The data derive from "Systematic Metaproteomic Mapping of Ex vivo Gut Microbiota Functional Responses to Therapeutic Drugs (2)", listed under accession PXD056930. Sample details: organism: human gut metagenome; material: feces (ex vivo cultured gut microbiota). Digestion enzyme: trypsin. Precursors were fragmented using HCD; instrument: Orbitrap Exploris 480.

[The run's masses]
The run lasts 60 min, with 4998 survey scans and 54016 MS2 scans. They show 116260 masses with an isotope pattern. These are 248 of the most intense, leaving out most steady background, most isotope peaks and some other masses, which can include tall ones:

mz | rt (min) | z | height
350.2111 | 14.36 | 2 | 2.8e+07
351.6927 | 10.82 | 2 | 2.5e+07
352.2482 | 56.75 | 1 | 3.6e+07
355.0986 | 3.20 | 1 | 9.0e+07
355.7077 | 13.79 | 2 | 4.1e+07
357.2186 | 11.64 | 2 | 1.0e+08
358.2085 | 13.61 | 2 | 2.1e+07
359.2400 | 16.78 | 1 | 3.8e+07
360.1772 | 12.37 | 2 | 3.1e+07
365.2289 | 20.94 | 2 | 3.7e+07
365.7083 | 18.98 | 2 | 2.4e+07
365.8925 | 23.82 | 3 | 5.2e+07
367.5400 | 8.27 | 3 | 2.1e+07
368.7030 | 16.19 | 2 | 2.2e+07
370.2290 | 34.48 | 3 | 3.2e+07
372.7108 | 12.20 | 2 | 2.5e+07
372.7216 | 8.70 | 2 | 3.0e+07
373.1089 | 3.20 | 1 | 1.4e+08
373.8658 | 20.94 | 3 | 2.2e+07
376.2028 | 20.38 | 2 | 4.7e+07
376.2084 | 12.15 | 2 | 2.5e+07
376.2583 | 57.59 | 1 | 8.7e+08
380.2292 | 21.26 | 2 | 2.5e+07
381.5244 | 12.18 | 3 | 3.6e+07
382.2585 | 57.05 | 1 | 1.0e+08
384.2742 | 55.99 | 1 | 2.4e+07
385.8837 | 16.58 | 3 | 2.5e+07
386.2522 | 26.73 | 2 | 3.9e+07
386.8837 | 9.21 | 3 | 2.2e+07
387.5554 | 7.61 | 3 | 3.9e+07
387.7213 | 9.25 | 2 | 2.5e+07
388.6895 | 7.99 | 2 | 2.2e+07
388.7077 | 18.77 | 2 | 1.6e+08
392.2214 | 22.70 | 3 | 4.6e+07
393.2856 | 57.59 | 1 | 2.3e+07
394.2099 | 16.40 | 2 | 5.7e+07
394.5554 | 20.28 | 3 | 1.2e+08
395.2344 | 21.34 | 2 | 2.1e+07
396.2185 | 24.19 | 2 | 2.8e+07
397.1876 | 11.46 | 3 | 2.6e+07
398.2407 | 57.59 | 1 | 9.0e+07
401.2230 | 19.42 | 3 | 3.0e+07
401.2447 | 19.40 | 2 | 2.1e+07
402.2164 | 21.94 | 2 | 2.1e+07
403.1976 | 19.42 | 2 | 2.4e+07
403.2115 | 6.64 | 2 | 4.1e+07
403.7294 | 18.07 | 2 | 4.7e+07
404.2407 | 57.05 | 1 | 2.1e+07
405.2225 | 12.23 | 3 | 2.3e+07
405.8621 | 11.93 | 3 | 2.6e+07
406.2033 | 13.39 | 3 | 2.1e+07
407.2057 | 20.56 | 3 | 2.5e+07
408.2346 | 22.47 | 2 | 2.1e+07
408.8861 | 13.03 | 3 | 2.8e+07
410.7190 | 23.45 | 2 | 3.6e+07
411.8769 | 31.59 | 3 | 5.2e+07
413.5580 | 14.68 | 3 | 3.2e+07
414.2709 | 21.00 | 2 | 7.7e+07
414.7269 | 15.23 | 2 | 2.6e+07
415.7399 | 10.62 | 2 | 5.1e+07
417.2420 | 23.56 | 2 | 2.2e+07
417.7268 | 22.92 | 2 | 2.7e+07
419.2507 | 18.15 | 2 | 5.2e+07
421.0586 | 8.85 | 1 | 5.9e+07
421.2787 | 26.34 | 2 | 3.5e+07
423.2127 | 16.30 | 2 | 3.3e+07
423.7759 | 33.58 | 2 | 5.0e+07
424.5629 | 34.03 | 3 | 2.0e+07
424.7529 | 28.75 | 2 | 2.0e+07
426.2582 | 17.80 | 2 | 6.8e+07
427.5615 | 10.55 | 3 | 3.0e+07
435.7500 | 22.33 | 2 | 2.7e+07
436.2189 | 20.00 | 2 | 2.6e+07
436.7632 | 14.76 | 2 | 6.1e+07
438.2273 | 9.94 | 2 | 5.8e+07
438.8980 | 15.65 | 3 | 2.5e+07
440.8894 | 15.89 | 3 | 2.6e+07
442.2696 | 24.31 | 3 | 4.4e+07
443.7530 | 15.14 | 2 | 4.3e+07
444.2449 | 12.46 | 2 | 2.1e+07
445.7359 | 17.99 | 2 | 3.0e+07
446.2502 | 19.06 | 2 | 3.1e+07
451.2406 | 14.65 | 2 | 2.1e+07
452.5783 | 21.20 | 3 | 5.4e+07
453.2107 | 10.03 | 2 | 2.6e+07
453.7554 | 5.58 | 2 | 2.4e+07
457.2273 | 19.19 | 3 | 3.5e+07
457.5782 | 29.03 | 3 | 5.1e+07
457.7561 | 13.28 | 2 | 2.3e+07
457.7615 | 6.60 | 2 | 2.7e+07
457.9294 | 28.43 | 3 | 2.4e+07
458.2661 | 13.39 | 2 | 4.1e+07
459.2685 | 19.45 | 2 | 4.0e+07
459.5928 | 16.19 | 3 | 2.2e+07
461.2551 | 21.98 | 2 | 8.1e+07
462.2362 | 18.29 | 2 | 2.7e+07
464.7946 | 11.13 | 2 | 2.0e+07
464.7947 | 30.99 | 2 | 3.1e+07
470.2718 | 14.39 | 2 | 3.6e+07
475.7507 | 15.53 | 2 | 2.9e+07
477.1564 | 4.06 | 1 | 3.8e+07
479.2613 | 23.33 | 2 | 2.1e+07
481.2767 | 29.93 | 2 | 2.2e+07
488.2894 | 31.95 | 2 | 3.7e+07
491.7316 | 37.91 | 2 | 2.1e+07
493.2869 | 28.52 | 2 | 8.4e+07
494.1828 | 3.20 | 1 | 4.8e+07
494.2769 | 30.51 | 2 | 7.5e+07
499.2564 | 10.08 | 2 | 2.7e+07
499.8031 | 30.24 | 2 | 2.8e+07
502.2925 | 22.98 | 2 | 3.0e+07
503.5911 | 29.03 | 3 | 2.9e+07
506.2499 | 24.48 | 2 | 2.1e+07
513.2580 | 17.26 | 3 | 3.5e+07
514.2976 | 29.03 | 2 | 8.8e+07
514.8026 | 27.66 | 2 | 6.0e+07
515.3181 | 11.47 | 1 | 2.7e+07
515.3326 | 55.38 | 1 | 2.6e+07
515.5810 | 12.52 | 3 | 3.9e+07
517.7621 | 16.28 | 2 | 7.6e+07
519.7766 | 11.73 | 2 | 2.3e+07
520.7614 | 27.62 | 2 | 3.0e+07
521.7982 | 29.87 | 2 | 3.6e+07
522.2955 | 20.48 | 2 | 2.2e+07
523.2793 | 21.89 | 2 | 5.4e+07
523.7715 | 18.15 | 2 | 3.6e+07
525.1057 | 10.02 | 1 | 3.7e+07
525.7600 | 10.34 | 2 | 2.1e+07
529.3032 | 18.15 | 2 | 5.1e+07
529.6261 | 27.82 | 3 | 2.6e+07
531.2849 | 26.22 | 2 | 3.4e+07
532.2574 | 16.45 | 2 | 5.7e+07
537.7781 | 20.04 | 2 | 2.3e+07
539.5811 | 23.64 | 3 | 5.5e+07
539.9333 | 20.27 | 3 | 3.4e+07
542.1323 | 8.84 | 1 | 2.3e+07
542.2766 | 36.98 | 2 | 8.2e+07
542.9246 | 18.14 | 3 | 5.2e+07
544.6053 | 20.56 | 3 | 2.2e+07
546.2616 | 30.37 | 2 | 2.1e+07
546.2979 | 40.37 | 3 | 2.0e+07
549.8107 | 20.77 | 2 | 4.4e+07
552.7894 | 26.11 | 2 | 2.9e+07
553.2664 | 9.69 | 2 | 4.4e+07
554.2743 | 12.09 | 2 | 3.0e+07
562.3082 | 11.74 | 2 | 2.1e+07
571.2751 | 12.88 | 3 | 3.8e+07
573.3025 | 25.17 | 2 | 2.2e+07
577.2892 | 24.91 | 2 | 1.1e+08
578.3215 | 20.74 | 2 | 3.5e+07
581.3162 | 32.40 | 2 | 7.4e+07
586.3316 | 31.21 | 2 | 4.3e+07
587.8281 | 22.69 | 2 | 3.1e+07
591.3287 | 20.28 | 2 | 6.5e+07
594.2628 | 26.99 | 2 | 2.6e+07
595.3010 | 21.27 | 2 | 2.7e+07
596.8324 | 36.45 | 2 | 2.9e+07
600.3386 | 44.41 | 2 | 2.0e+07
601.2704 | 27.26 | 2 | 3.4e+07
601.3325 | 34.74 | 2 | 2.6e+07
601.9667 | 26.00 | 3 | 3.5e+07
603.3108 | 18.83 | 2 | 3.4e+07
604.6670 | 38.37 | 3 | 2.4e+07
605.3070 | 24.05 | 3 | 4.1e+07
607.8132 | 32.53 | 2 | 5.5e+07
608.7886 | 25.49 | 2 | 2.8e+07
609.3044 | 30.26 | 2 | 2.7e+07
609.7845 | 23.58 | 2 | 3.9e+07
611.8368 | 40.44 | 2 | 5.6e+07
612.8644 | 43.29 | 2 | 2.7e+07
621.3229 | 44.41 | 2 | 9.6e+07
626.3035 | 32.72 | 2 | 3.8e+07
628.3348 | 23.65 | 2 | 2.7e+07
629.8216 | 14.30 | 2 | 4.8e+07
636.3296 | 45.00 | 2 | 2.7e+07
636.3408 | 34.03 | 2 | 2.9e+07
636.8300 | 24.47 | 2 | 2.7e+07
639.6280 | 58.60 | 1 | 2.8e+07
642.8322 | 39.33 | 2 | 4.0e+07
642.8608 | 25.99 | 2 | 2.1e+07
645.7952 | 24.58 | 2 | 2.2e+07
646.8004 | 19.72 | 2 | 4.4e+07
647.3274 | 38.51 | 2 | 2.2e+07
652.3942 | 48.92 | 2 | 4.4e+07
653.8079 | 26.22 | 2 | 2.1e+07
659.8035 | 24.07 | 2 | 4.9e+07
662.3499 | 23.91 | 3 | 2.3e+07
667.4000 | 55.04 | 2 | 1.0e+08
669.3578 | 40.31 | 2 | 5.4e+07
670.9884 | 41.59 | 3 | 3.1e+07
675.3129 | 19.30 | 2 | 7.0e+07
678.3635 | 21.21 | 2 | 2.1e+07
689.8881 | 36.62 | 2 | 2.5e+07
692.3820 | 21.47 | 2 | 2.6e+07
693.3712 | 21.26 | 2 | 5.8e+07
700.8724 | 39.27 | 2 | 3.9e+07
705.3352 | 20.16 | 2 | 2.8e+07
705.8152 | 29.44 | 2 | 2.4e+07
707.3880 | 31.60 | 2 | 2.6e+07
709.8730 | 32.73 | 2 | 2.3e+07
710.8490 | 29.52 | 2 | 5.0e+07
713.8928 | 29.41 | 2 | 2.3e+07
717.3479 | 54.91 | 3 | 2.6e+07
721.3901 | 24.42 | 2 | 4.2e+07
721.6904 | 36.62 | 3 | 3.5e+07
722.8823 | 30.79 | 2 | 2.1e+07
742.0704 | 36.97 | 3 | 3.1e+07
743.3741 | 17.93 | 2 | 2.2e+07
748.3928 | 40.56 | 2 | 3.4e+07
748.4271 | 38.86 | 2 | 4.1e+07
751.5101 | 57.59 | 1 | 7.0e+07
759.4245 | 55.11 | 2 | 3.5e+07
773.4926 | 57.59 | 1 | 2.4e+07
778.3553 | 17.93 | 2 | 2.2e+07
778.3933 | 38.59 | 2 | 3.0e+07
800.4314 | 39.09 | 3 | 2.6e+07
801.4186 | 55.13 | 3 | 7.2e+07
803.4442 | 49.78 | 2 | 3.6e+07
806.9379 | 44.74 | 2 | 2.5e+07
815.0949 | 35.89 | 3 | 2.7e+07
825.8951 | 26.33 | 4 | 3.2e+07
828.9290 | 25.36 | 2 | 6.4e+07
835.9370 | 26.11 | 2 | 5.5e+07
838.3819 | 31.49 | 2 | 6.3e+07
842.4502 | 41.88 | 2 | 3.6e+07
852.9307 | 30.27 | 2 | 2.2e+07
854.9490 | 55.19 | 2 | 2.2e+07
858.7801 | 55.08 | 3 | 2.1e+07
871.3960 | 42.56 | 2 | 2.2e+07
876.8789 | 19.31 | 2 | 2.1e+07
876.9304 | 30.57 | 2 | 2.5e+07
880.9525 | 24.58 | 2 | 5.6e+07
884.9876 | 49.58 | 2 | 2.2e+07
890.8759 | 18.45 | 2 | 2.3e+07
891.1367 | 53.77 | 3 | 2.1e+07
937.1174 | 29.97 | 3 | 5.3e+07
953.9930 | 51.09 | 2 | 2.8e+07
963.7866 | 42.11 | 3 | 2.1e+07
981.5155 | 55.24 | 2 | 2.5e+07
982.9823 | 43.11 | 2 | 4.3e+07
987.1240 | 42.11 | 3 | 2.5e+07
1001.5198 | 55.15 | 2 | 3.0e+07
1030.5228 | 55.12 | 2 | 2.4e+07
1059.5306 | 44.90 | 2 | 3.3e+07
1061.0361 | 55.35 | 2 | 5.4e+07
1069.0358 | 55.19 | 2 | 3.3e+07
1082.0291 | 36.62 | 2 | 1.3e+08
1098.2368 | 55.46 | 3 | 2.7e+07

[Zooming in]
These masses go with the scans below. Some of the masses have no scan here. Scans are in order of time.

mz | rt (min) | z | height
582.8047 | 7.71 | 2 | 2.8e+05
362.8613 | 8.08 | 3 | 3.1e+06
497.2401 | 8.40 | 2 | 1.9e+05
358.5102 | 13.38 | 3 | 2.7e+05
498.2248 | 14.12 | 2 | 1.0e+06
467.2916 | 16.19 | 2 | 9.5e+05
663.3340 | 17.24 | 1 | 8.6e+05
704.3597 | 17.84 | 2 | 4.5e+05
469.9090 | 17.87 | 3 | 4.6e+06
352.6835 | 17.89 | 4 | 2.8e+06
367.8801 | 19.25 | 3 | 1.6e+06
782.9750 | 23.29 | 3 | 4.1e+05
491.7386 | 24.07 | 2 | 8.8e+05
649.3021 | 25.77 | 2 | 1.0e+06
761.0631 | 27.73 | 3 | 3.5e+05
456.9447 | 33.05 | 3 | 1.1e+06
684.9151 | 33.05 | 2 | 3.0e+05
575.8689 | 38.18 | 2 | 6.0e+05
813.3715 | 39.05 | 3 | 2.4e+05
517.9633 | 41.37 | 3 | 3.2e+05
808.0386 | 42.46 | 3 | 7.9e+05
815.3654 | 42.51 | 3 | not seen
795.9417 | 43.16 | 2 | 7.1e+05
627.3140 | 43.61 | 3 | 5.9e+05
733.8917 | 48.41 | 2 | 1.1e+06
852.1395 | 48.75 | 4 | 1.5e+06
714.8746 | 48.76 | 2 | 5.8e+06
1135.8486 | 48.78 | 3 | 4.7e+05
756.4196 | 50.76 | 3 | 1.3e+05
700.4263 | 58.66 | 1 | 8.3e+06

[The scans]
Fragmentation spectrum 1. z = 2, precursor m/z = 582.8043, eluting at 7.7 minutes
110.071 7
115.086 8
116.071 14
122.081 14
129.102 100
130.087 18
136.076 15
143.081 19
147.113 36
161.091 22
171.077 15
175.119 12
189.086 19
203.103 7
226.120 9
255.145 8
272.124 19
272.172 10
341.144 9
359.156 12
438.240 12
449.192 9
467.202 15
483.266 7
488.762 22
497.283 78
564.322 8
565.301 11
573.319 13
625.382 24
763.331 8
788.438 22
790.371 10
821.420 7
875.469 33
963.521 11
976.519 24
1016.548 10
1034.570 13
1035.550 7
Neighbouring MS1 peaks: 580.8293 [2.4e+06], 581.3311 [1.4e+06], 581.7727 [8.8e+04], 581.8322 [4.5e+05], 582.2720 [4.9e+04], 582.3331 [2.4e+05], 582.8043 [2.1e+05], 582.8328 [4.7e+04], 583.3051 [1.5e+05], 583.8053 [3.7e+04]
Annotation: y_1 +R at 175.119, y_2 +P at 272.172, y_4 +PQ at 497.283, y_5 +K at 625.382, y_6 +Y at 788.438, y_7 +S at 875.469, y_7++ at 438.240, y_8 +T at 976.519, y_8++ at 488.762, b_2 +ST at 189.086, y_2-NH3 at 255.145, b_2-H2O at 171.077, b_3-H2O at 272.124, b_4-H2O at 359.156, a_2 at 161.091, int(TT) at 203.103, int(PQ) at 226.120, imm Y at 136.076
What it could be:
1. STTSYKPQPR | very high

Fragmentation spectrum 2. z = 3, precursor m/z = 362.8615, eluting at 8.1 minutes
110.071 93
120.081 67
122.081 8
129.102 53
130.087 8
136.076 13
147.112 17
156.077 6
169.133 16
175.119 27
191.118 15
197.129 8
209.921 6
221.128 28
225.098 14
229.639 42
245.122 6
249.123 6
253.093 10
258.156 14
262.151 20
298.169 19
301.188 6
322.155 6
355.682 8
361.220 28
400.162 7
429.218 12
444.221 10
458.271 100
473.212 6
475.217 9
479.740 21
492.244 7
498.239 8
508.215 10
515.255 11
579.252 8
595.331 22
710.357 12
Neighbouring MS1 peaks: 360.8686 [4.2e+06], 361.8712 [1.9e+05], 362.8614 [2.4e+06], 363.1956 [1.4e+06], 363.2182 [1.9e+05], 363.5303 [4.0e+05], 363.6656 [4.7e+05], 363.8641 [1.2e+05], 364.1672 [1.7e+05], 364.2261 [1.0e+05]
Annotation: y_1 +R at 175.119, y_2 +S at 262.151, y_3 +V at 361.220, y_4 +P at 458.271, y_4++ at 229.639, y_5 +H at 595.331, y_5++ at 298.169, y_6 +D at 710.357, y_6++ at 355.682, y_7++ +F at 429.218, y_8++ +T at 479.740, b_4 at 492.244, y_2-NH3 at 245.122, y_4-NH3++ at 221.128, b_4-NH3 at 475.217, int(PV-CO) at 169.133, int(PV) at 197.129, int(DH-CO) at 225.098, int(TF) at 249.123, int(DH) at 253.093, int(FDH) at 400.162, imm H at 110.071, imm F at 120.081
What it could be:
1. KTFDHPVSR | very high

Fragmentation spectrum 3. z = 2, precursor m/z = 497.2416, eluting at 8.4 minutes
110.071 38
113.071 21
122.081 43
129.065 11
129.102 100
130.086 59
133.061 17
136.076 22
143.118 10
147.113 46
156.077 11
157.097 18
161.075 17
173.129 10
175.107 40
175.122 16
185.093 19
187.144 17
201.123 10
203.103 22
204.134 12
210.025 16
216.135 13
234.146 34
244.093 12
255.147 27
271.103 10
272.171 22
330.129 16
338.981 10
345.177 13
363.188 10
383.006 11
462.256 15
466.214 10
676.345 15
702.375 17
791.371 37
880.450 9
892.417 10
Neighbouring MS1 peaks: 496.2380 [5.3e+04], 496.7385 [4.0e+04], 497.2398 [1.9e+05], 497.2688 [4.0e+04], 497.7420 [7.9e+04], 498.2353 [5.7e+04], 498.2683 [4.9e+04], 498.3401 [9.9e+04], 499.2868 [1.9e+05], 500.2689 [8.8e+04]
Annotation: y_1 +K at 147.113, y_2 +S at 234.146, y_3 +E at 363.188, y_4 +V at 462.256, y_6 +DV at 676.345, y_7 +D at 791.371, y_8 +T at 892.417, b_2 +TT at 203.103, y_1-H2O at 129.102, y_1-NH3 at 130.086, y_2-H2O at 216.135, y_3-H2O at 345.177, b_2-H2O at 185.093, a_2 at 175.107, int(DDV) at 330.129
What it could be:
1. TTDDVVESK | very high

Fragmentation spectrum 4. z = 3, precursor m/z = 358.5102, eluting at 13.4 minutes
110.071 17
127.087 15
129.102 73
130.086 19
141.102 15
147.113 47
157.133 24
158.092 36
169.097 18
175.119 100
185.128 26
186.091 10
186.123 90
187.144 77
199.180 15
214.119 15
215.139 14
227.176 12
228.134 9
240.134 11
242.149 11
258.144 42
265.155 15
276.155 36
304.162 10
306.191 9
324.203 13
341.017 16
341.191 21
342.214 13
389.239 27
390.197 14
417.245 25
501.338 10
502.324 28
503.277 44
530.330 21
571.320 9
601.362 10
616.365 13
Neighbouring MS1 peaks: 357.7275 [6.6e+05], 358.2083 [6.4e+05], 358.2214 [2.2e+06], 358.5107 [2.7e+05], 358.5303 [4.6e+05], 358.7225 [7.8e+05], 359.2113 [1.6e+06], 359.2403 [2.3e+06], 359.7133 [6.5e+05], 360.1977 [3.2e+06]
Annotation: no ion series assigned
What it could be: unknown

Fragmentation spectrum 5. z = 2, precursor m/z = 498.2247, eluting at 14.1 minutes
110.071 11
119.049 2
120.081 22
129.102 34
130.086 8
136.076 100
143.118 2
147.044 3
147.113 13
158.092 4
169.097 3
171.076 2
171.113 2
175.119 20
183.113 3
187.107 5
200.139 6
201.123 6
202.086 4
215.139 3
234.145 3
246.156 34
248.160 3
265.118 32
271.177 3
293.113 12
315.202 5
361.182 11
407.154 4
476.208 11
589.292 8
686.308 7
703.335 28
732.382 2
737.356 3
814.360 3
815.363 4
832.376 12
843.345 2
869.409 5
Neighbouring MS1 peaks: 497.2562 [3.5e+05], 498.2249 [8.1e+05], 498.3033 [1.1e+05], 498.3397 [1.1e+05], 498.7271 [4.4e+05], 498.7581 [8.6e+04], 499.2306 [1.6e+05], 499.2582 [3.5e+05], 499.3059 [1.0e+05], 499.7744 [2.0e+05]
Annotation: y_1 +R at 175.119, y_2 +A at 246.156, y_3 +D at 361.182, y_4 +D at 476.208, y_5 +I at 589.292, y_6 +N at 703.335, y_7 +E at 832.376, b_2 +YE at 293.113, b_3 +N at 407.154, y_1-NH3 at 158.092, y_6-NH3 at 686.308, y_7-H2O at 814.360, a_2 at 265.118, imm Y at 136.076
What it could be:
1. YENIDDAR | very high

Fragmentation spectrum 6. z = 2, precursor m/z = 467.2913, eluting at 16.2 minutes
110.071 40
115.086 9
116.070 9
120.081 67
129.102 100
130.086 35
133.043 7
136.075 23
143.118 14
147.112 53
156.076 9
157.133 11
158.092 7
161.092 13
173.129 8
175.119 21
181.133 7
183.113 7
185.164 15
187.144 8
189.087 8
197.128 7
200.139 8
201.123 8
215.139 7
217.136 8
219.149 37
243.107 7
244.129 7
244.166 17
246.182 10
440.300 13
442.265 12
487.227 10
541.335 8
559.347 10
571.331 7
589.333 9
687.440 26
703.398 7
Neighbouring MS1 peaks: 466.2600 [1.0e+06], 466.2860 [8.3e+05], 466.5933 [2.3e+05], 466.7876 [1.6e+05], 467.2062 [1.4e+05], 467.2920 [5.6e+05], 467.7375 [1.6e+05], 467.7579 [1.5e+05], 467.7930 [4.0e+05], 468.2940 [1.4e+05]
Annotation: y_1 +K at 147.112, y_2 +V at 246.182, y_5 +DVV at 559.347, y_6 +K at 687.440, b_5 at 589.333, y_1-H2O at 129.102, y_1-NH3 at 130.086, y_5-H2O at 541.335, a_2 at 219.149, int(VKDV) at 442.265, imm F at 120.081
What it could be:
1. FVKDVVVK | very high

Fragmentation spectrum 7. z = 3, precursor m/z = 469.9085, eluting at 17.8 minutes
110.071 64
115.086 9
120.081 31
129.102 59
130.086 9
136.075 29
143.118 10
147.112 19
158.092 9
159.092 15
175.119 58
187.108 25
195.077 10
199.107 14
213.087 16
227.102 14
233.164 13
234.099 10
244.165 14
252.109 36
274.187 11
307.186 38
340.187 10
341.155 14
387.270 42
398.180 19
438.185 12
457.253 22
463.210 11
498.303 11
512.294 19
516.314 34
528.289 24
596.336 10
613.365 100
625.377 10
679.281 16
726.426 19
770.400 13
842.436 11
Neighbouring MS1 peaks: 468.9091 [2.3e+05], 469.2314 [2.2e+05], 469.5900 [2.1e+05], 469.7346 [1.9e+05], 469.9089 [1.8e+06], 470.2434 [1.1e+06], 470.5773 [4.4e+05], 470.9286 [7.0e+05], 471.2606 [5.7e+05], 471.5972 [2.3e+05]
Annotation: y_1 +R at 175.119, y_2 +V at 274.187, y_3 +L at 387.270, y_4 +E at 516.314, y_5 +P at 613.365, y_5++ at 307.186, y_7 +ND at 842.436, b_3 +GGH at 252.109, b_4 +W at 438.185, b_7++ +KND at 398.180, y_1-NH3 at 158.092, y_4-H2O at 498.303, y_5-NH3 at 596.336, b_3-H2O at 234.099, int(PE-CO) at 199.107, int(DP) at 213.087, int(PE) at 227.102, int(PEL) at 340.187, imm H at 110.071, imm W at 159.092
What it could be:
1. GGHWKNDPELVR | very high

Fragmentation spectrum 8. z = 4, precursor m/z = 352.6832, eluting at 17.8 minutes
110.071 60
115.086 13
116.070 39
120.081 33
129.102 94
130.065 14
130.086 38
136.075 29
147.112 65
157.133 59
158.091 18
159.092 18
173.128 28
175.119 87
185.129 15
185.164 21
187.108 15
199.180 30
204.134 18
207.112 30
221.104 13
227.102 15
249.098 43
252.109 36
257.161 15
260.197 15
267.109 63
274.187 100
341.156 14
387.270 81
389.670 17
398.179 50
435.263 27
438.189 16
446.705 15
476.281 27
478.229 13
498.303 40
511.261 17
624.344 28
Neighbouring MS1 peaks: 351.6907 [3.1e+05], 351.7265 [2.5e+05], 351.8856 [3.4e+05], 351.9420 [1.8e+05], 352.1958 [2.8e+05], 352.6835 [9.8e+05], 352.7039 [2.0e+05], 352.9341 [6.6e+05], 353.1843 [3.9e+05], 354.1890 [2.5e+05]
Same neutral mass as scan 7, at another charge and at about the same time. The peaks in common include scan 7's b_3, b_4, b_7++, y_1, y_2 and y_3.
Annotation: y_1 +R at 175.119, y_2 +V at 274.187, y_3 +L at 387.270, b_3 +GGH at 252.109, b_4 +W at 438.189, b_7++ +KND at 398.179, b_8++ +P at 446.705, b_9+++ +E at 341.156, y_1-NH3 at 158.091, y_2-NH3 at 257.161, y_4-H2O at 498.303, b_7-NH3++ at 389.670, int(PE) at 227.102, imm H at 110.071, imm W at 159.092
What it could be:
1. GGHWKNDPELVR | very high

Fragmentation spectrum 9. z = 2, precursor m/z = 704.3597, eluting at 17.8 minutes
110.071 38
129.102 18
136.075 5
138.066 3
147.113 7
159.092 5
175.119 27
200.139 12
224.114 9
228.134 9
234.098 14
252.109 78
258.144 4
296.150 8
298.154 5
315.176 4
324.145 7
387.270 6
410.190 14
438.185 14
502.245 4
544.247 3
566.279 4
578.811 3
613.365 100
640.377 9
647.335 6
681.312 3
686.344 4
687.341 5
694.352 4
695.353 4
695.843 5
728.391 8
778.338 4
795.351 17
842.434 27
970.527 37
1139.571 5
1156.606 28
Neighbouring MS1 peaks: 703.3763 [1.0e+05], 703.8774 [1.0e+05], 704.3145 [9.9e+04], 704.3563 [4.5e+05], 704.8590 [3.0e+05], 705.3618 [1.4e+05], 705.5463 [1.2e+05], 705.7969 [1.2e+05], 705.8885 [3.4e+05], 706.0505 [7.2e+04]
The same neutral mass as scan 8, at another charge and at about the same time. The peaks in common include scan 8's b_3, b_4, y_1 and y_3.
Annotation: y_1 +R at 175.119, y_3 +LV at 387.270, y_5 +PE at 613.365, y_6 +D at 728.391, y_7 +N at 842.434, y_8 +K at 970.527, y_9 +W at 1156.606, y_9++ at 578.811, y_10++ +H at 647.335, b_3 +GGH at 252.109, b_4 +W at 438.185, b_5 +K at 566.279, b_7 +ND at 795.351, y_9-NH3 at 1139.571, b_3-H2O at 234.098, a_3 at 224.114, a_4 at 410.190, p-H2O++ at 695.353, p-NH3++ at 695.843, int(HW-CO) at 296.150, int(HW) at 324.145, int(WKND) at 544.247, imm H at 110.071, imm W at 159.092
What it could be:
1. GGHWKNDPELVR | very high

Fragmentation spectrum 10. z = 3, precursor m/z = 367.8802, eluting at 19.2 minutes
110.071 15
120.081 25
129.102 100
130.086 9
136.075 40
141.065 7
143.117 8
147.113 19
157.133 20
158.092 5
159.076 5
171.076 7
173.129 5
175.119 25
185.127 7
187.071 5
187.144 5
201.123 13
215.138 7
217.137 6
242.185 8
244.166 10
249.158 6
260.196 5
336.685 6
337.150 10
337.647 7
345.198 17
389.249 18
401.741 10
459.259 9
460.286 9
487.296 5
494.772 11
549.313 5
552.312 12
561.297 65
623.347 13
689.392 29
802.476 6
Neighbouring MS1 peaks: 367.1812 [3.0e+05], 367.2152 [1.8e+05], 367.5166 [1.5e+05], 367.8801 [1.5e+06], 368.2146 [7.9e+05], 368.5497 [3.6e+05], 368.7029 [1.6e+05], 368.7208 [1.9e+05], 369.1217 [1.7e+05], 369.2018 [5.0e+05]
Annotation: y_1 +R at 175.119, y_3 +TL at 389.249, y_5 +GD at 561.297, y_6 +K at 689.392, y_6++ at 345.198, y_7 +L at 802.476, y_7++ at 401.741, y_8++ +D at 459.259, y_9++ +A at 494.772, b_2 +IA at 185.127, y_1-NH3 at 158.092, y_6-NH3++ at 336.685, a_2 at 157.133
What it could be:
1. IADLKGDTLR | very high

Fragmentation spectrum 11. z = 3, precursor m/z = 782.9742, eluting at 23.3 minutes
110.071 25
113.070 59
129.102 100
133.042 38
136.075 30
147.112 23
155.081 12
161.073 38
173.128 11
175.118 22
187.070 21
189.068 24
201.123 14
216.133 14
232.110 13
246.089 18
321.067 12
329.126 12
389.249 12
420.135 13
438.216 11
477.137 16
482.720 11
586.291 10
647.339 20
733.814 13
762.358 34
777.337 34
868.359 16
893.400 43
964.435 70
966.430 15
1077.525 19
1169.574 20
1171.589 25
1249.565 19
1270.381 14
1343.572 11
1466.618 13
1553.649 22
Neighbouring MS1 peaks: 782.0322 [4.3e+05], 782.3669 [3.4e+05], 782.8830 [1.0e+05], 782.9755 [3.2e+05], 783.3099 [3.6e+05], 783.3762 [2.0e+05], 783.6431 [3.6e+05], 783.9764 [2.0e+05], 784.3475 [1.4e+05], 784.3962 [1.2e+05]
Annotation: y_1 +K at 147.112, y_3 +NK at 389.249, y_5 +EE at 647.339, y_6 +D at 762.358, y_7 +M at 893.400, y_8 +A at 964.435, y_8++ at 482.720, y_9 +I at 1077.525, y_11 +GD at 1249.565, y_13 +GC(cam) at 1466.618, y_13++ at 733.814, y_14 +S at 1553.649, y_14++ at 777.337, b_2 +GM at 189.068, b_3 +G at 246.089, b_12 at 1270.381, y_1-H2O at 129.102, a_2 at 161.073, int(GE) at 187.070, int(C(cam)C(cam)) at 321.067, int(C(cam)C(cam)V) at 420.135, imm C(cam) at 133.042
What it could be:
1. GMGEC(cam)C(cam)VSGC(cam)GDIAMDEENKK | very high

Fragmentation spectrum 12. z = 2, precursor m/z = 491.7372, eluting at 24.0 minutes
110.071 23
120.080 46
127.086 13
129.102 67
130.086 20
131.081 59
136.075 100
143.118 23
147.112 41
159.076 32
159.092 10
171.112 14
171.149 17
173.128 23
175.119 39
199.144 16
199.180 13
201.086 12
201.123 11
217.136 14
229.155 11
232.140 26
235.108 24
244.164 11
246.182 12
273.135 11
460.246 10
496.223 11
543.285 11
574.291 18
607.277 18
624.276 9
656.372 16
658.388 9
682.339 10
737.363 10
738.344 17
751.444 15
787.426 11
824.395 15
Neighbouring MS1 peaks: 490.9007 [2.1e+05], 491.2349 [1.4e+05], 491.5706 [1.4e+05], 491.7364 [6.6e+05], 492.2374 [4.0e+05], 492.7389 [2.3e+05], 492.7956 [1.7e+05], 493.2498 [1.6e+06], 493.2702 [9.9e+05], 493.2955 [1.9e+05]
Annotation: y_1 +K at 147.112, y_4 +SMM at 496.223, y_5 +Q at 624.276, y_6 +I at 737.363, y_7 +S at 824.395, b_2 +SA at 159.076, b_6 at 574.291, y_1-H2O at 129.102, y_1-NH3 at 130.086, a_2 at 131.081
What it could be:
1. SASIQSMMK | very high

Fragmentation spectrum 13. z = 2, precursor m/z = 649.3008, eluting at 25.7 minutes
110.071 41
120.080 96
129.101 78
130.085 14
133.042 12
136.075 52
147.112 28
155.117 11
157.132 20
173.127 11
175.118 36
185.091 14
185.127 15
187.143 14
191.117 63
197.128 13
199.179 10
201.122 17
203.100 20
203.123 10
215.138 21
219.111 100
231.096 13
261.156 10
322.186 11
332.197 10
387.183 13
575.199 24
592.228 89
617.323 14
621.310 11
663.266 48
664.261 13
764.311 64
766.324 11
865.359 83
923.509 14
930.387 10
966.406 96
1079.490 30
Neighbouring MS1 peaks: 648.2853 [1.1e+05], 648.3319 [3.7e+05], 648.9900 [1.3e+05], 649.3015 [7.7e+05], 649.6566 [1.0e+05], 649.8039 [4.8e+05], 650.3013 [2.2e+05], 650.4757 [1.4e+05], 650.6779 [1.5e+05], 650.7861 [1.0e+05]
Annotation: y_1 +R at 175.118, y_4 +PC(cam)C(cam) at 592.228, y_5 +A at 663.266, y_6 +T at 764.311, y_7 +T at 865.359, y_8 +T at 966.406, y_9 +L at 1079.490, b_2 +FA at 219.111, b_3 +L at 332.197, y_4-NH3 at 575.199, b_6-H2O at 617.323, a_2 at 191.117, int(AL-CO) at 157.132, int(TT-H2O) at 185.091, int(AL) at 185.127, int(LT-CO) at 187.143, int(LT-H2O) at 197.128, int(TT) at 203.100, int(LT) at 215.138, imm F at 120.080, imm C(cam) at 133.042
What it could be:
1. FALTTTAPC(cam)C(cam)R | high

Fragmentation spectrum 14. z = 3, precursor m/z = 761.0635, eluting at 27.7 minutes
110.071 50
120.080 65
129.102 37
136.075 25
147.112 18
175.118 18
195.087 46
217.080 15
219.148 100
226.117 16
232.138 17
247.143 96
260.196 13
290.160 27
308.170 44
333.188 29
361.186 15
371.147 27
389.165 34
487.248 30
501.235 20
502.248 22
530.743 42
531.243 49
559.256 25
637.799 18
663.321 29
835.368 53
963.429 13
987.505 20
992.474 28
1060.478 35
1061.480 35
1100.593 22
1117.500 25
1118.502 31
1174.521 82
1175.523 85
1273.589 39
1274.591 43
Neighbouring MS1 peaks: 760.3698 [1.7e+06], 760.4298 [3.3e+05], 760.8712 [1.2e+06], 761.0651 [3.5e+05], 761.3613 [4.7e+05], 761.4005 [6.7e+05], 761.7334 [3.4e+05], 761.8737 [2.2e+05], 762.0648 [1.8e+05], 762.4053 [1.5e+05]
Annotation: y_1 +K at 147.112, y_4 +PNE at 487.248, y_9 at 992.474, y_19++ at 987.505, b_2 +HG at 195.087, b_3 +I at 308.170, y_1-H2O at 129.102, b_3-H2O at 290.160, imm H at 110.071, imm F at 120.080
What it could be:
1. HGIPVIGFGPGKEPEAHAPNEK | low
Further peaks fit a co-eluting peptide: FVVGGPQGDC(cam)GLTGR [z=2] - y_1 at 175.118, y_2 at 232.138, b_2 at 247.143, y_3 at 333.188, y_6 at 663.321, y_8 at 835.368, y_9 at 963.429, y_10 at 1060.478, y_11 at 1117.500, y_12 at 1174.521, y_13 at 1273.589

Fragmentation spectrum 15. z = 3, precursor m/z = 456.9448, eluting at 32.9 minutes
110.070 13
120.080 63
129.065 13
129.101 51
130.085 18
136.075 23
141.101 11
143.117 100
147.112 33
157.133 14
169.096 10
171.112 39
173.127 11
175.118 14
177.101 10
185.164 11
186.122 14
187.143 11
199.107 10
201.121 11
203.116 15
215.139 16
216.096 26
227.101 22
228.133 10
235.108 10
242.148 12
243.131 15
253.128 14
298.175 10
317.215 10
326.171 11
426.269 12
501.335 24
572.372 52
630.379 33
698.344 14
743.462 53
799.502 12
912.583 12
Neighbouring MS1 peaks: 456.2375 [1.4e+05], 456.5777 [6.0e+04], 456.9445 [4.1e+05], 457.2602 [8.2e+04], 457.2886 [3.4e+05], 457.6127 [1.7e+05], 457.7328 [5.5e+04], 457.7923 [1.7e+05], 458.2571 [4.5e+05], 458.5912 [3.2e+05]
Annotation: y_1 +K at 147.112, y_5 at 572.372, y_7 +NI at 799.502, y_8 +I at 912.583, b_2 +AG at 129.065, b_3 +L at 242.148, y_1-H2O at 129.101, y_1-NH3 at 130.085
What it could be:
1. AGLSQINIPSLKK | very high

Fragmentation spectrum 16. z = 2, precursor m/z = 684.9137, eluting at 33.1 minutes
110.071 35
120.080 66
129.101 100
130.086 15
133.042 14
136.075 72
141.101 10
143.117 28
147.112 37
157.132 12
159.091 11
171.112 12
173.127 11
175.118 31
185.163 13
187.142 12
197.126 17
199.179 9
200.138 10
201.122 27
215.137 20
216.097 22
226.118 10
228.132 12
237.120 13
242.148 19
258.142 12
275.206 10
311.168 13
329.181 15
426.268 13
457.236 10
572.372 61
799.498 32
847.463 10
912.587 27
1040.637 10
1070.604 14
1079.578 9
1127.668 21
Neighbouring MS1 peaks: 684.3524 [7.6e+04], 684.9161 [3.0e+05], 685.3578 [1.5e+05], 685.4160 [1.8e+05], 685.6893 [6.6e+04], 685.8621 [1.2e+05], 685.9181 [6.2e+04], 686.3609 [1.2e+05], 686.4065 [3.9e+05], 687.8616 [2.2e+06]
Same neutral mass as scan 15, in a different charge state and at about the same time. The peaks in common include that scan's b_3, y_1, y_5, y_7 and y_8.
Annotation: y_1 +K at 147.112, y_2 +K at 275.206, y_5 +PSL at 572.372, y_7 +NI at 799.498, y_8 +I at 912.587, y_9 +Q at 1040.637, y_10 +S at 1127.668, b_3 +AGL at 242.148, b_4 +S at 329.181, b_5 +Q at 457.236, y_1-H2O at 129.101, y_1-NH3 at 130.086, b_4-H2O at 311.168, int(GLS) at 258.142, int(PSLK) at 426.268
What it could be:
1. AGLSQINIPSLKK | very high

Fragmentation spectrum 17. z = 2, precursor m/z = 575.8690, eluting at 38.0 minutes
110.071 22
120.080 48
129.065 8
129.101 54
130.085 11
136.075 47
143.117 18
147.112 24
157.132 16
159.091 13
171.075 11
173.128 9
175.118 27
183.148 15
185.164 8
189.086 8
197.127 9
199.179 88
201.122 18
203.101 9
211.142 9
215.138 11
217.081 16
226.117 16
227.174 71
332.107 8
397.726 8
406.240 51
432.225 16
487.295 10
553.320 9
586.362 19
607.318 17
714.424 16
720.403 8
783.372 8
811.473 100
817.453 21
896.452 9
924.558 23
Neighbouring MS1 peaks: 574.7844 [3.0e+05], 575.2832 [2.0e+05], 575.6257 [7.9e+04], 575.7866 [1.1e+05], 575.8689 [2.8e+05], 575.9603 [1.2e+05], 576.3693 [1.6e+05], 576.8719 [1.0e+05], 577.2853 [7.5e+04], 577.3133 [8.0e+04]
Annotation: y_1 +R at 175.118, y_4 +QAI at 487.295, y_5 +V at 586.362, y_6 +Q at 714.424, y_7 +P at 811.473, y_7++ at 406.240, y_8 +L at 924.558, b_2 +LI at 227.174, y_7-NH3++ at 397.726, a_2 at 199.179, int(LP-CO) at 183.148, int(LP) at 211.142, int(PQ) at 226.117
What it could be:
1. LILPQVQAIR | very high

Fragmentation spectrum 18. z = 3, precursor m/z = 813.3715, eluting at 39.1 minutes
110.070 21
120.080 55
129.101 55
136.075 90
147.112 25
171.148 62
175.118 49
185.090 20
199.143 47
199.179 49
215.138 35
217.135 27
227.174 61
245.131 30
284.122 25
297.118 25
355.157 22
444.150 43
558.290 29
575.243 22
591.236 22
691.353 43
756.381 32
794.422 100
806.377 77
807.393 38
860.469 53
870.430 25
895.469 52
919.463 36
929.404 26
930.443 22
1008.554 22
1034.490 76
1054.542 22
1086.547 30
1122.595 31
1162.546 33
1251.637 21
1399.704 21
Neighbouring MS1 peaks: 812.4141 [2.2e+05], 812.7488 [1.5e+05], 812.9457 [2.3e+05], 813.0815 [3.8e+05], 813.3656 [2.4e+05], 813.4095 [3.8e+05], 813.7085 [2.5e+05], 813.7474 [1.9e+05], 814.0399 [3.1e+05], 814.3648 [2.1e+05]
Annotation: y_1 +R at 175.118, y_6 at 691.353, y_7 +D at 806.377, y_8 +I at 919.463, y_9 +D at 1034.490, y_10 +Q at 1162.546, b_5 at 575.243, b_9 at 929.404, b_3-H2O at 297.118, b_4-H2O at 444.150, int(PAD) at 284.122, int(PADA) at 355.157, int(PSYQD) at 591.236, imm Y at 136.075
What it could be:
1. EQGM(ox)IPADAPSYQDIDAC(cam)LTAR | high

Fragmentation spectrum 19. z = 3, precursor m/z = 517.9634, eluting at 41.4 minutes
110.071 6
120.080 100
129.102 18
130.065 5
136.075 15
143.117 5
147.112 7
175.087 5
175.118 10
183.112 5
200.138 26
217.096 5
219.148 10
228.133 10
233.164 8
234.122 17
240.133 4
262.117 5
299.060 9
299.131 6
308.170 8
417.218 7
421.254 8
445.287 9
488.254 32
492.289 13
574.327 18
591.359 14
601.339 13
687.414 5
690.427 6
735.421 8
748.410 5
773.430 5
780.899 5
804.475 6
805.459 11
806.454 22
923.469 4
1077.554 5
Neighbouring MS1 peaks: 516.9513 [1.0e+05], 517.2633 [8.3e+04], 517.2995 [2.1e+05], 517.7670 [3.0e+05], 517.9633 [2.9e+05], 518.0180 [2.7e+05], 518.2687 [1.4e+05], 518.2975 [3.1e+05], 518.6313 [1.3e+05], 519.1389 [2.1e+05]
Annotation: y_1 +R at 175.118, y_3 +NQ at 417.218, y_4 +A at 488.254, y_5 +L at 601.339, y_6 +F at 748.410, b_3 +AVH at 308.170, b_4 +I at 421.254, b_5 +A at 492.289, b_6 +V at 591.359, b_7 +V at 690.427, b_8 +N at 804.475, a_2 at 143.117, int(NF-CO) at 234.122, int(NF) at 262.117, imm H at 110.071, imm F at 120.080
What it could be:
1. AVHIAVVNFLANQR | very high

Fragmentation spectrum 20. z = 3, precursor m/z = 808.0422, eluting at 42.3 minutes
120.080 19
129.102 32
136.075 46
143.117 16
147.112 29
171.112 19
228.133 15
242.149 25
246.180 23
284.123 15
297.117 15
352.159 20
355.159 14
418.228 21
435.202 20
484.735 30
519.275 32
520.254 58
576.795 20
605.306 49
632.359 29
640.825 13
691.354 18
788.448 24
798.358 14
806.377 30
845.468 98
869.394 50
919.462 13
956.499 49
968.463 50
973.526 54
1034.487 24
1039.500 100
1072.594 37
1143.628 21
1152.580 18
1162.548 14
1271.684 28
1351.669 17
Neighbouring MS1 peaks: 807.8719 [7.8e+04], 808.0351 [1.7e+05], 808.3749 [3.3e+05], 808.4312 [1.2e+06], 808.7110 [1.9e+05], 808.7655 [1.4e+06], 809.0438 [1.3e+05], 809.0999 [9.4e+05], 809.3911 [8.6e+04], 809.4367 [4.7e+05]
Against scan 18, this peptide measures about 15.99 Da lighter. The peaks in common include scan 18's y_6, y_7, y_8, y_9 and y_10.
Annotation: y_6 at 691.354, y_7 +D at 806.377, y_8 +I at 919.462, y_9 +D at 1034.487, y_10 +Q at 1162.548, b_3-H2O at 297.117, imm Y at 136.075
What it could be:
1. EQGMIPADAPSYQDIDAC(cam)LTAR | low

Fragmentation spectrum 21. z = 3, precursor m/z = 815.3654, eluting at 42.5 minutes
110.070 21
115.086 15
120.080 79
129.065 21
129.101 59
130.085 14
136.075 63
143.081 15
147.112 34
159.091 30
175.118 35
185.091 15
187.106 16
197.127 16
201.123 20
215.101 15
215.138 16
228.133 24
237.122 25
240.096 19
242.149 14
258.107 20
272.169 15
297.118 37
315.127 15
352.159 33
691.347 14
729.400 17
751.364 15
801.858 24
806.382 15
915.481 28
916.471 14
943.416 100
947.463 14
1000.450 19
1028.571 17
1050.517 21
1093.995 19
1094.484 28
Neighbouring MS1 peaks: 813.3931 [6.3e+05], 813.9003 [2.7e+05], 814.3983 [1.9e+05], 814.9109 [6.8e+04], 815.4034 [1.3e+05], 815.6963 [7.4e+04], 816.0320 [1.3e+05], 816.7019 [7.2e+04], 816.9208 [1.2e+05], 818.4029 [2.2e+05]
Annotation: y_1 +R at 175.118, y_6 at 691.347, y_7 +D at 806.382, y_14++ at 801.858, y_17++ +PAD at 943.416, y_20++ +GMI at 1093.995, b_2 +EQ at 258.107, b_3 +G at 315.127, b_2-H2O at 240.096, b_3-H2O at 297.118, imm Y at 136.075
What it could be:
1. EQGMIPADAPSYQDIDAC(cam)LTAR and a sodium ion in place of a proton (+21.982 Da), position not fixed by the fragments | low

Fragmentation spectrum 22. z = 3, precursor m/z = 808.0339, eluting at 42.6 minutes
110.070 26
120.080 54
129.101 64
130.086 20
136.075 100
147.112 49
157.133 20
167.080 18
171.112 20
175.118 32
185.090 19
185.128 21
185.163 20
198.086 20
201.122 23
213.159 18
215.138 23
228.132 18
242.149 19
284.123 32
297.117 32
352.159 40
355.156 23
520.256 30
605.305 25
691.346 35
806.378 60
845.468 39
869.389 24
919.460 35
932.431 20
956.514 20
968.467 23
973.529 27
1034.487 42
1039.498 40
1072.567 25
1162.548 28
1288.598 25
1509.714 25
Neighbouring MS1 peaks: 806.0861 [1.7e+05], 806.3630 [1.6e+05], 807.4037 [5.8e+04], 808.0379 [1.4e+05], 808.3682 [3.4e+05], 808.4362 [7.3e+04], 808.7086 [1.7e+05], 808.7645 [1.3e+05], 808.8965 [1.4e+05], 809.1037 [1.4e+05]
Against scan 18, the neutral mass is about 16.01 Da lighter. Shared peaks include that scan's y_1, y_6, y_7, y_8, y_9 and y_10.
Annotation: y_1 +R at 175.118, y_6 at 691.346, y_7 +D at 806.378, y_8 +I at 919.460, y_9 +D at 1034.487, y_10 +Q at 1162.548, y_17++ at 932.431, b_3-H2O at 297.117, int(PAD) at 284.123, imm Y at 136.075
What it could be:
1. EQGMIPADAPSYQDIDAC(cam)LTAR | high

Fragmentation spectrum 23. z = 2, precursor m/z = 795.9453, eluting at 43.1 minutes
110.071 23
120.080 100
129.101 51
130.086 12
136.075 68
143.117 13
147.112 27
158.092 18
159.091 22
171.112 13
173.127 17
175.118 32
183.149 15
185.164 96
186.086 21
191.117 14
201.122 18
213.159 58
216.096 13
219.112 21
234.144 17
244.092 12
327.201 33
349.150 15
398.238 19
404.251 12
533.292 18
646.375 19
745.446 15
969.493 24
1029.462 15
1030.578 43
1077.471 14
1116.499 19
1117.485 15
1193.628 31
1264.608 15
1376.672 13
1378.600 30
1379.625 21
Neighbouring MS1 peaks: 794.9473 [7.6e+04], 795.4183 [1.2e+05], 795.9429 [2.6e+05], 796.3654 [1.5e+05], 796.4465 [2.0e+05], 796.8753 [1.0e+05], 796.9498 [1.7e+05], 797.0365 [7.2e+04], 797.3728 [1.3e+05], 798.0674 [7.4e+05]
Annotation: y_1 +K at 147.112, y_2 +S at 234.144, y_4 +AV at 404.251, y_5 +E at 533.292, y_6 +I at 646.375, y_7 +V at 745.446, y_10 +GEV at 1030.578, y_11 +Y at 1193.628, b_2 +LV at 213.159, b_3 +N at 327.201, b_4 +A at 398.238, y_1-H2O at 129.101, y_1-NH3 at 130.086, a_2 at 185.164, int(AV-CO) at 143.117, int(NA-CO) at 158.092, int(AV) at 171.112, int(NA) at 186.086, int(NAY) at 349.150, imm Y at 136.075
What it could be:
1. LVNAYGEVVIEAVSK | high

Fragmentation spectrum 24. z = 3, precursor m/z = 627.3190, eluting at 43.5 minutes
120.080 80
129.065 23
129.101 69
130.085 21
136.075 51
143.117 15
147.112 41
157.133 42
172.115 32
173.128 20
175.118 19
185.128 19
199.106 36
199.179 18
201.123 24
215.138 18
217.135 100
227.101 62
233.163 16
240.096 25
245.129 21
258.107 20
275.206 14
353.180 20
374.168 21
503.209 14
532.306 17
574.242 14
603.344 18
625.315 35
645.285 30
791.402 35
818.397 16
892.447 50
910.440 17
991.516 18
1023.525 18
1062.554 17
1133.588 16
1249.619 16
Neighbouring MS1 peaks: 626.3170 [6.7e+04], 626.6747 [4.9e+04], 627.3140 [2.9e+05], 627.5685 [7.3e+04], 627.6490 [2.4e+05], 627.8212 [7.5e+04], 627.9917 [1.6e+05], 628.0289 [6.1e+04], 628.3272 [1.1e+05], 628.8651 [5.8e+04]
Annotation: y_1 +K at 147.112, y_2 +K at 275.206, y_5 +AGE at 532.306, y_6 +A at 603.344, y_8 +GM at 791.402, y_9 +T at 892.447, y_10 +V at 991.516, y_11 +A at 1062.554, y_12 +A at 1133.588, y_16++ at 818.397, b_2 +ML at 245.129, y_1-H2O at 129.101, y_1-NH3 at 130.085, a_2 at 217.135, int(AGE-H2O) at 240.096, int(AGE) at 258.107, int(PEF) at 374.168, int(PEFE) at 503.209, int(PEFEA) at 574.242, int(PEFEAA) at 645.285, imm F at 120.080
What it could be:
1. MLPEFEAAVTGMAAGEKK | high

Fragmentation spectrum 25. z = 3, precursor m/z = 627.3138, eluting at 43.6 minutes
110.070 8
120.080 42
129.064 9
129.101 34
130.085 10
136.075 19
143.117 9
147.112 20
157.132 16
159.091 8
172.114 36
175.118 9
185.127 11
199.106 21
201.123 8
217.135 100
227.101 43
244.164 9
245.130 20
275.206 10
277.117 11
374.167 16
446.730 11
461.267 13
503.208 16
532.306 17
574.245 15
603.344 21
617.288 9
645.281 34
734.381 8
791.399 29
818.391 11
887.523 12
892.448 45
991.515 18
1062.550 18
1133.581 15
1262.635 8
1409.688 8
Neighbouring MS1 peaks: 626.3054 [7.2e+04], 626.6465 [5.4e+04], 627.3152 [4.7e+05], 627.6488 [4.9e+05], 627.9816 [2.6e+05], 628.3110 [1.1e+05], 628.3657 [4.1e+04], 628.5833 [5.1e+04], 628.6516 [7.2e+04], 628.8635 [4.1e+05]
The same precursor as scan 24 and at about the same time. Shared peaks include that scan's y_5, y_6, y_8, y_9, y_10, y_11, y_12 and y_16++.
Annotation: y_1 +K at 147.112, y_2 +K at 275.206, y_4 +GE at 461.267, y_5 +A at 532.306, y_6 +A at 603.344, y_7 +M at 734.381, y_8 +G at 791.399, y_9 +T at 892.448, y_9++ at 446.730, y_10 +V at 991.515, y_11 +A at 1062.550, y_12 +A at 1133.581, y_13 +E at 1262.635, y_14 +F at 1409.688, y_16++ +PE at 818.391, b_2 +ML at 245.130, y_1-H2O at 129.101, y_1-NH3 at 130.085, a_2 at 217.135, int(AG) at 129.064, int(PE-CO) at 199.106, int(VT) at 201.123, int(PE) at 227.101, int(EF) at 277.117, int(PEF) at 374.167, int(PEFE) at 503.208, int(PEFEA) at 574.245, int(PEFEAA) at 645.281, imm F at 120.080
What it could be:
1. MLPEFEAAVTGMAAGEKK | very high

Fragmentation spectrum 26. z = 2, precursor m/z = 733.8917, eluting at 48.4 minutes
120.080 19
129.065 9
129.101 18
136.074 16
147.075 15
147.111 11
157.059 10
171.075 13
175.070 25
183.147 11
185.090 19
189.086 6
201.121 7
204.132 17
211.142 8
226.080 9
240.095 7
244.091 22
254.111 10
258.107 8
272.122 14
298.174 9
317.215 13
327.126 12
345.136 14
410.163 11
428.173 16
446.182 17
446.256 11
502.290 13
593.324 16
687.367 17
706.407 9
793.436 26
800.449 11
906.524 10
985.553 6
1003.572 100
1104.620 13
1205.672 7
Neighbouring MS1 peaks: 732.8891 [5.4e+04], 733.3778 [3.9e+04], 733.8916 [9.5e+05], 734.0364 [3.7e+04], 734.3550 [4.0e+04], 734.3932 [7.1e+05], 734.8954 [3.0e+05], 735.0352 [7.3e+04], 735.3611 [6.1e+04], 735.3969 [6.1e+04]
Annotation: y_1 +K at 147.111, y_2 +G at 204.132, y_3 +L at 317.215, y_4 +E at 446.256, y_5 +F at 593.324, y_6 +L at 706.407, y_7 +S at 793.436, y_8 +L at 906.524, y_9 +P at 1003.572, y_9++ at 502.290, y_10 +T at 1104.620, y_11 +T at 1205.672, b_2 +SS at 175.070, y_1-H2O at 129.101, y_9-H2O at 985.553, b_2-H2O at 157.059, b_3-H2O at 244.091, b_4-H2O at 345.136, b_5-H2O at 446.182, a_2 at 147.075, int(ST-H2O) at 171.075, int(PL-CO) at 183.147, int(ST) at 189.086, int(LS) at 201.121, int(PL) at 211.142, int(PLS) at 298.174, int(PLSLFE) at 687.367, imm F at 120.080
What it could be:
1. SSSTTPLSLFELGK | very high

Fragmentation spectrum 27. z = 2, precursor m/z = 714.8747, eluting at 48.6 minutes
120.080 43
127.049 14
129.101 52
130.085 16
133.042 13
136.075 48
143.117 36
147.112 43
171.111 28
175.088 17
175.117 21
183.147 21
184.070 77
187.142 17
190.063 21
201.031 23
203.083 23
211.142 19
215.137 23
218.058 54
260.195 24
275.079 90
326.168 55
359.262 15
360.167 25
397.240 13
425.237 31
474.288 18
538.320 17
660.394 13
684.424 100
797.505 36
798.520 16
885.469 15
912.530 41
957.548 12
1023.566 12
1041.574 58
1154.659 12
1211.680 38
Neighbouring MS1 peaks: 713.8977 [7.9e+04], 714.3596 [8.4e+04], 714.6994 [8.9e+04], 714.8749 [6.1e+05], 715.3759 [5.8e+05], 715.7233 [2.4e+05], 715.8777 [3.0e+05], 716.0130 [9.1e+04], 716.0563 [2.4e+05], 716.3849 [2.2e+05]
Annotation: y_1 +K at 147.112, y_2 +L at 260.195, y_3 +V at 359.262, y_4 +D at 474.288, y_6 +PL at 684.424, y_7 +L at 797.505, y_8 +D at 912.530, y_9 +E at 1041.574, y_10 +L at 1154.659, y_11 +G at 1211.680, b_2 +GC(cam) at 218.058, b_3 +G at 275.079, y_1-H2O at 129.101, y_1-NH3 at 130.085, y_9-H2O at 1023.566, a_2 at 190.063, int(GL-CO) at 143.117, int(GL) at 171.111, int(LP-CO) at 183.147, int(LP) at 211.142, int(DLP) at 326.168, int(PLDV) at 425.237, int(PLDVL) at 538.320, imm C(cam) at 133.042
What it could be:
1. GC(cam)GLEDLPLDVLK | very high

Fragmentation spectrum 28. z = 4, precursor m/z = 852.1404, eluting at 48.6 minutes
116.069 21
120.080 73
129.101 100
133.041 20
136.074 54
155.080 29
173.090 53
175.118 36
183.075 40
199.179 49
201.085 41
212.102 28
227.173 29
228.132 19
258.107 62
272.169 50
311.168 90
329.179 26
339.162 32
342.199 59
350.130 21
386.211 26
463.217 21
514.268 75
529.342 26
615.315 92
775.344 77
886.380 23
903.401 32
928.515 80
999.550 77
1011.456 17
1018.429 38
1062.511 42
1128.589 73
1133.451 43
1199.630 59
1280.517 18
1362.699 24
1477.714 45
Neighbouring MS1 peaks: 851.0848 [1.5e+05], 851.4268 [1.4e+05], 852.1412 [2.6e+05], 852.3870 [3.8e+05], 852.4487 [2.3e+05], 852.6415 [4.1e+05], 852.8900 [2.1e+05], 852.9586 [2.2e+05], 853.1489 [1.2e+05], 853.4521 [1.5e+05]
Annotation: y_1 +R at 175.118, y_2 +P at 272.169, y_3 +N at 386.211, y_5 +GA at 514.268, y_6 +T at 615.315, y_7 +C(cam) at 775.344, y_8 +Q at 903.401, y_9 +D at 1018.429, y_10 +D at 1133.451, y_11 +F at 1280.517, b_2 +EA at 201.085, b_3 +G at 258.107, y_8-NH3 at 886.380, b_2-H2O at 183.075, b_4-H2O at 339.162, a_2 at 173.090, int(NP) at 212.102, int(VQ) at 228.132, imm F at 120.080, imm C(cam) at 133.041
What it could be:
1. EAGVQEADFLAHVDKLSEDAFDDQC(cam)TGANPR | high

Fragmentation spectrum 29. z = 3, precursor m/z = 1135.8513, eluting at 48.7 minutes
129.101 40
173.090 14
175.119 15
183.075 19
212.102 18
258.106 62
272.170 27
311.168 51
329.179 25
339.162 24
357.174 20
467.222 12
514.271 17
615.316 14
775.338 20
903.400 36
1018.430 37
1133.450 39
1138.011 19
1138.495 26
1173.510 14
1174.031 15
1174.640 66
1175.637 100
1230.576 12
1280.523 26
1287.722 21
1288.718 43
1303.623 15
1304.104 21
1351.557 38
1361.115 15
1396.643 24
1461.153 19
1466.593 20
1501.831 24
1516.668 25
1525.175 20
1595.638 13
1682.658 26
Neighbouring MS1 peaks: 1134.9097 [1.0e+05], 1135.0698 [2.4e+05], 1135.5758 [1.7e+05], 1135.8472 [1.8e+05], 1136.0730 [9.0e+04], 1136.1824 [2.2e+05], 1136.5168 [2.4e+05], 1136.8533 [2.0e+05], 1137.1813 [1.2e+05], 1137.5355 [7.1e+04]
The same neutral mass as scan 28, in a different charge state and at about the same time. Recurring here: scan 28's y_2, y_5, y_6, y_7, y_8, y_9, y_10 and y_11.
Annotation: y_1 +R at 175.119, y_2 +P at 272.170, y_5 +GAN at 514.271, y_6 +T at 615.316, y_7 +C(cam) at 775.338, y_8 +Q at 903.400, y_9 +D at 1018.430, y_10 +D at 1133.450, y_11 +F at 1280.523, y_12 +A at 1351.557, y_13 +D at 1466.593, y_14 +E at 1595.638, y_15 +S at 1682.658, y_20++ at 1138.011, y_21++ +A at 1173.510, y_23++ +FL at 1303.623, y_24++ +D at 1361.115, y_25++ +A at 1396.643, y_26++ +E at 1461.153, y_27++ +Q at 1525.175, b_3 +EAG at 258.106, b_4 +V at 357.174, y_27-NH3++ at 1516.668, b_2-H2O at 183.075, b_4-H2O at 339.162, b_5-H2O at 467.222, a_2 at 173.090, a_4 at 329.179, int(NP) at 212.102
What it could be:
1. EAGVQEADFLAHVDKLSEDAFDDQC(cam)TGANPR | very high

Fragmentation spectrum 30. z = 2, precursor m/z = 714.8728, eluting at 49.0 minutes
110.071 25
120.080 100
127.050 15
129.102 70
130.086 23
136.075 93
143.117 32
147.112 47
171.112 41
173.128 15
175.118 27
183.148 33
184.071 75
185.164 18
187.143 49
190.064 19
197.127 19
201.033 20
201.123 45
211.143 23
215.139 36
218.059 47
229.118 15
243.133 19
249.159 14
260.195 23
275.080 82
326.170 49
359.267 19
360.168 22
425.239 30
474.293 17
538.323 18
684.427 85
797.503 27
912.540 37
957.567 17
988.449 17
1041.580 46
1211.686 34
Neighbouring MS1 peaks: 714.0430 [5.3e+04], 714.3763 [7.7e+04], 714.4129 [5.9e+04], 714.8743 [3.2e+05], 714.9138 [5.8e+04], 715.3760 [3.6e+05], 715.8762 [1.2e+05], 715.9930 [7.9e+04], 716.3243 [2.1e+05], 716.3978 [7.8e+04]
Same precursor as scan 27 and at about the same time. The peaks in common include scan 27's y_2, y_3, y_4, y_6, y_7, y_8, y_9 and y_11.
Annotation: y_1 +K at 147.112, y_2 +L at 260.195, y_3 +V at 359.267, y_4 +D at 474.293, y_6 +PL at 684.427, y_7 +L at 797.503, y_8 +D at 912.540, y_9 +E at 1041.580, y_11 +GL at 1211.686, b_2 +GC(cam) at 218.059, b_3 +G at 275.080, y_1-H2O at 129.102, y_1-NH3 at 130.086, a_2 at 190.064, int(DLP) at 326.170, int(PLDV) at 425.239, int(PLDVL) at 538.323
What it could be:
1. GC(cam)GLEDLPLDVLK | very high

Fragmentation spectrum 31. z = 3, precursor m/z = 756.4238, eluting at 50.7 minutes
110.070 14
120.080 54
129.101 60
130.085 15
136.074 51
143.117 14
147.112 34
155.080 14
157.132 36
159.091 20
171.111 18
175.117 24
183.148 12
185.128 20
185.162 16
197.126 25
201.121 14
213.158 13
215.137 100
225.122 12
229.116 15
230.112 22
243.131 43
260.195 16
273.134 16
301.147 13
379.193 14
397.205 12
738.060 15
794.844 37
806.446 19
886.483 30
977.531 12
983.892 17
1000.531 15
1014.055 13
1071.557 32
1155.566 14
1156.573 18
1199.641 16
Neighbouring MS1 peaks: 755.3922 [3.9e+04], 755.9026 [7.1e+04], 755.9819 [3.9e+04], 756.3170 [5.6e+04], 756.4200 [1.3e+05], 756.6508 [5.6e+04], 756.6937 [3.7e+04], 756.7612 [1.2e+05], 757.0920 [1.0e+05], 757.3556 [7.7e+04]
Annotation: y_1 +K at 147.112, y_2 +I at 260.195, y_8 at 886.483, y_9 +N at 1000.531, y_10 +A at 1071.557, y_11 +K at 1199.641, y_15++ at 806.446, y_18++ +TQI at 977.531, b_2 +EI at 243.131, y_1-H2O at 129.101, y_1-NH3 at 130.085, b_2-H2O at 225.122, b_4-H2O at 397.205, a_2 at 215.137, int(ATQ) at 301.147
What it could be:
1. EIATQIVEALKANPESEALIK | high

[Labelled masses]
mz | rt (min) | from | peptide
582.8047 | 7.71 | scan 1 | STTSYKPQPR
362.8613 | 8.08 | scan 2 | KTFDHPVSR
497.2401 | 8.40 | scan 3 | TTDDVVESK
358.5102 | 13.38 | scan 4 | unassigned
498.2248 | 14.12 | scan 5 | YENIDDAR
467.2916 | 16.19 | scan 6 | FVKDVVVK
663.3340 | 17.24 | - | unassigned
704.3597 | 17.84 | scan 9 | GGHWKNDPELVR
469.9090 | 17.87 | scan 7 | GGHWKNDPELVR
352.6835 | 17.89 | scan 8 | GGHWKNDPELVR
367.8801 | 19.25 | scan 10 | IADLKGDTLR
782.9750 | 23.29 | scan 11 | GMGEC(cam)C(cam)VSGC(cam)GDIAMDEENKK
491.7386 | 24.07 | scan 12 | SASIQSMMK
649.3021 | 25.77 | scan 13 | FALTTTAPC(cam)C(cam)R
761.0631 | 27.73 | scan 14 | HGIPVIGFGPGKEPEAHAPNEK (uncertain)
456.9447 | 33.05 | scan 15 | AGLSQINIPSLKK
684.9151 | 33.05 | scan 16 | AGLSQINIPSLKK
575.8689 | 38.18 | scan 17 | LILPQVQAIR
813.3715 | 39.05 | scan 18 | EQGM(ox)IPADAPSYQDIDAC(cam)LTAR
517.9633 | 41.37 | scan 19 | AVHIAVVNFLANQR
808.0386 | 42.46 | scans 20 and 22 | EQGMIPADAPSYQDIDAC(cam)LTAR
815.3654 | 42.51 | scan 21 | EQGMIPADAPSYQDIDAC(cam)LTAR with a sodium ion in place of a proton (+21.982 Da) (unlocalised) (only a guess)
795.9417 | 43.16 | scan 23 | LVNAYGEVVIEAVSK
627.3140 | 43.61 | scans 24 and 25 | MLPEFEAAVTGMAAGEKK
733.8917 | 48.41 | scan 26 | SSSTTPLSLFELGK
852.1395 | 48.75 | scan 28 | EAGVQEADFLAHVDKLSEDAFDDQC(cam)TGANPR
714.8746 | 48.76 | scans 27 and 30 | GC(cam)GLEDLPLDVLK
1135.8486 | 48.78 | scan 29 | EAGVQEADFLAHVDKLSEDAFDDQC(cam)TGANPR
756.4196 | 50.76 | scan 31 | EIATQIVEALKANPESEALIK
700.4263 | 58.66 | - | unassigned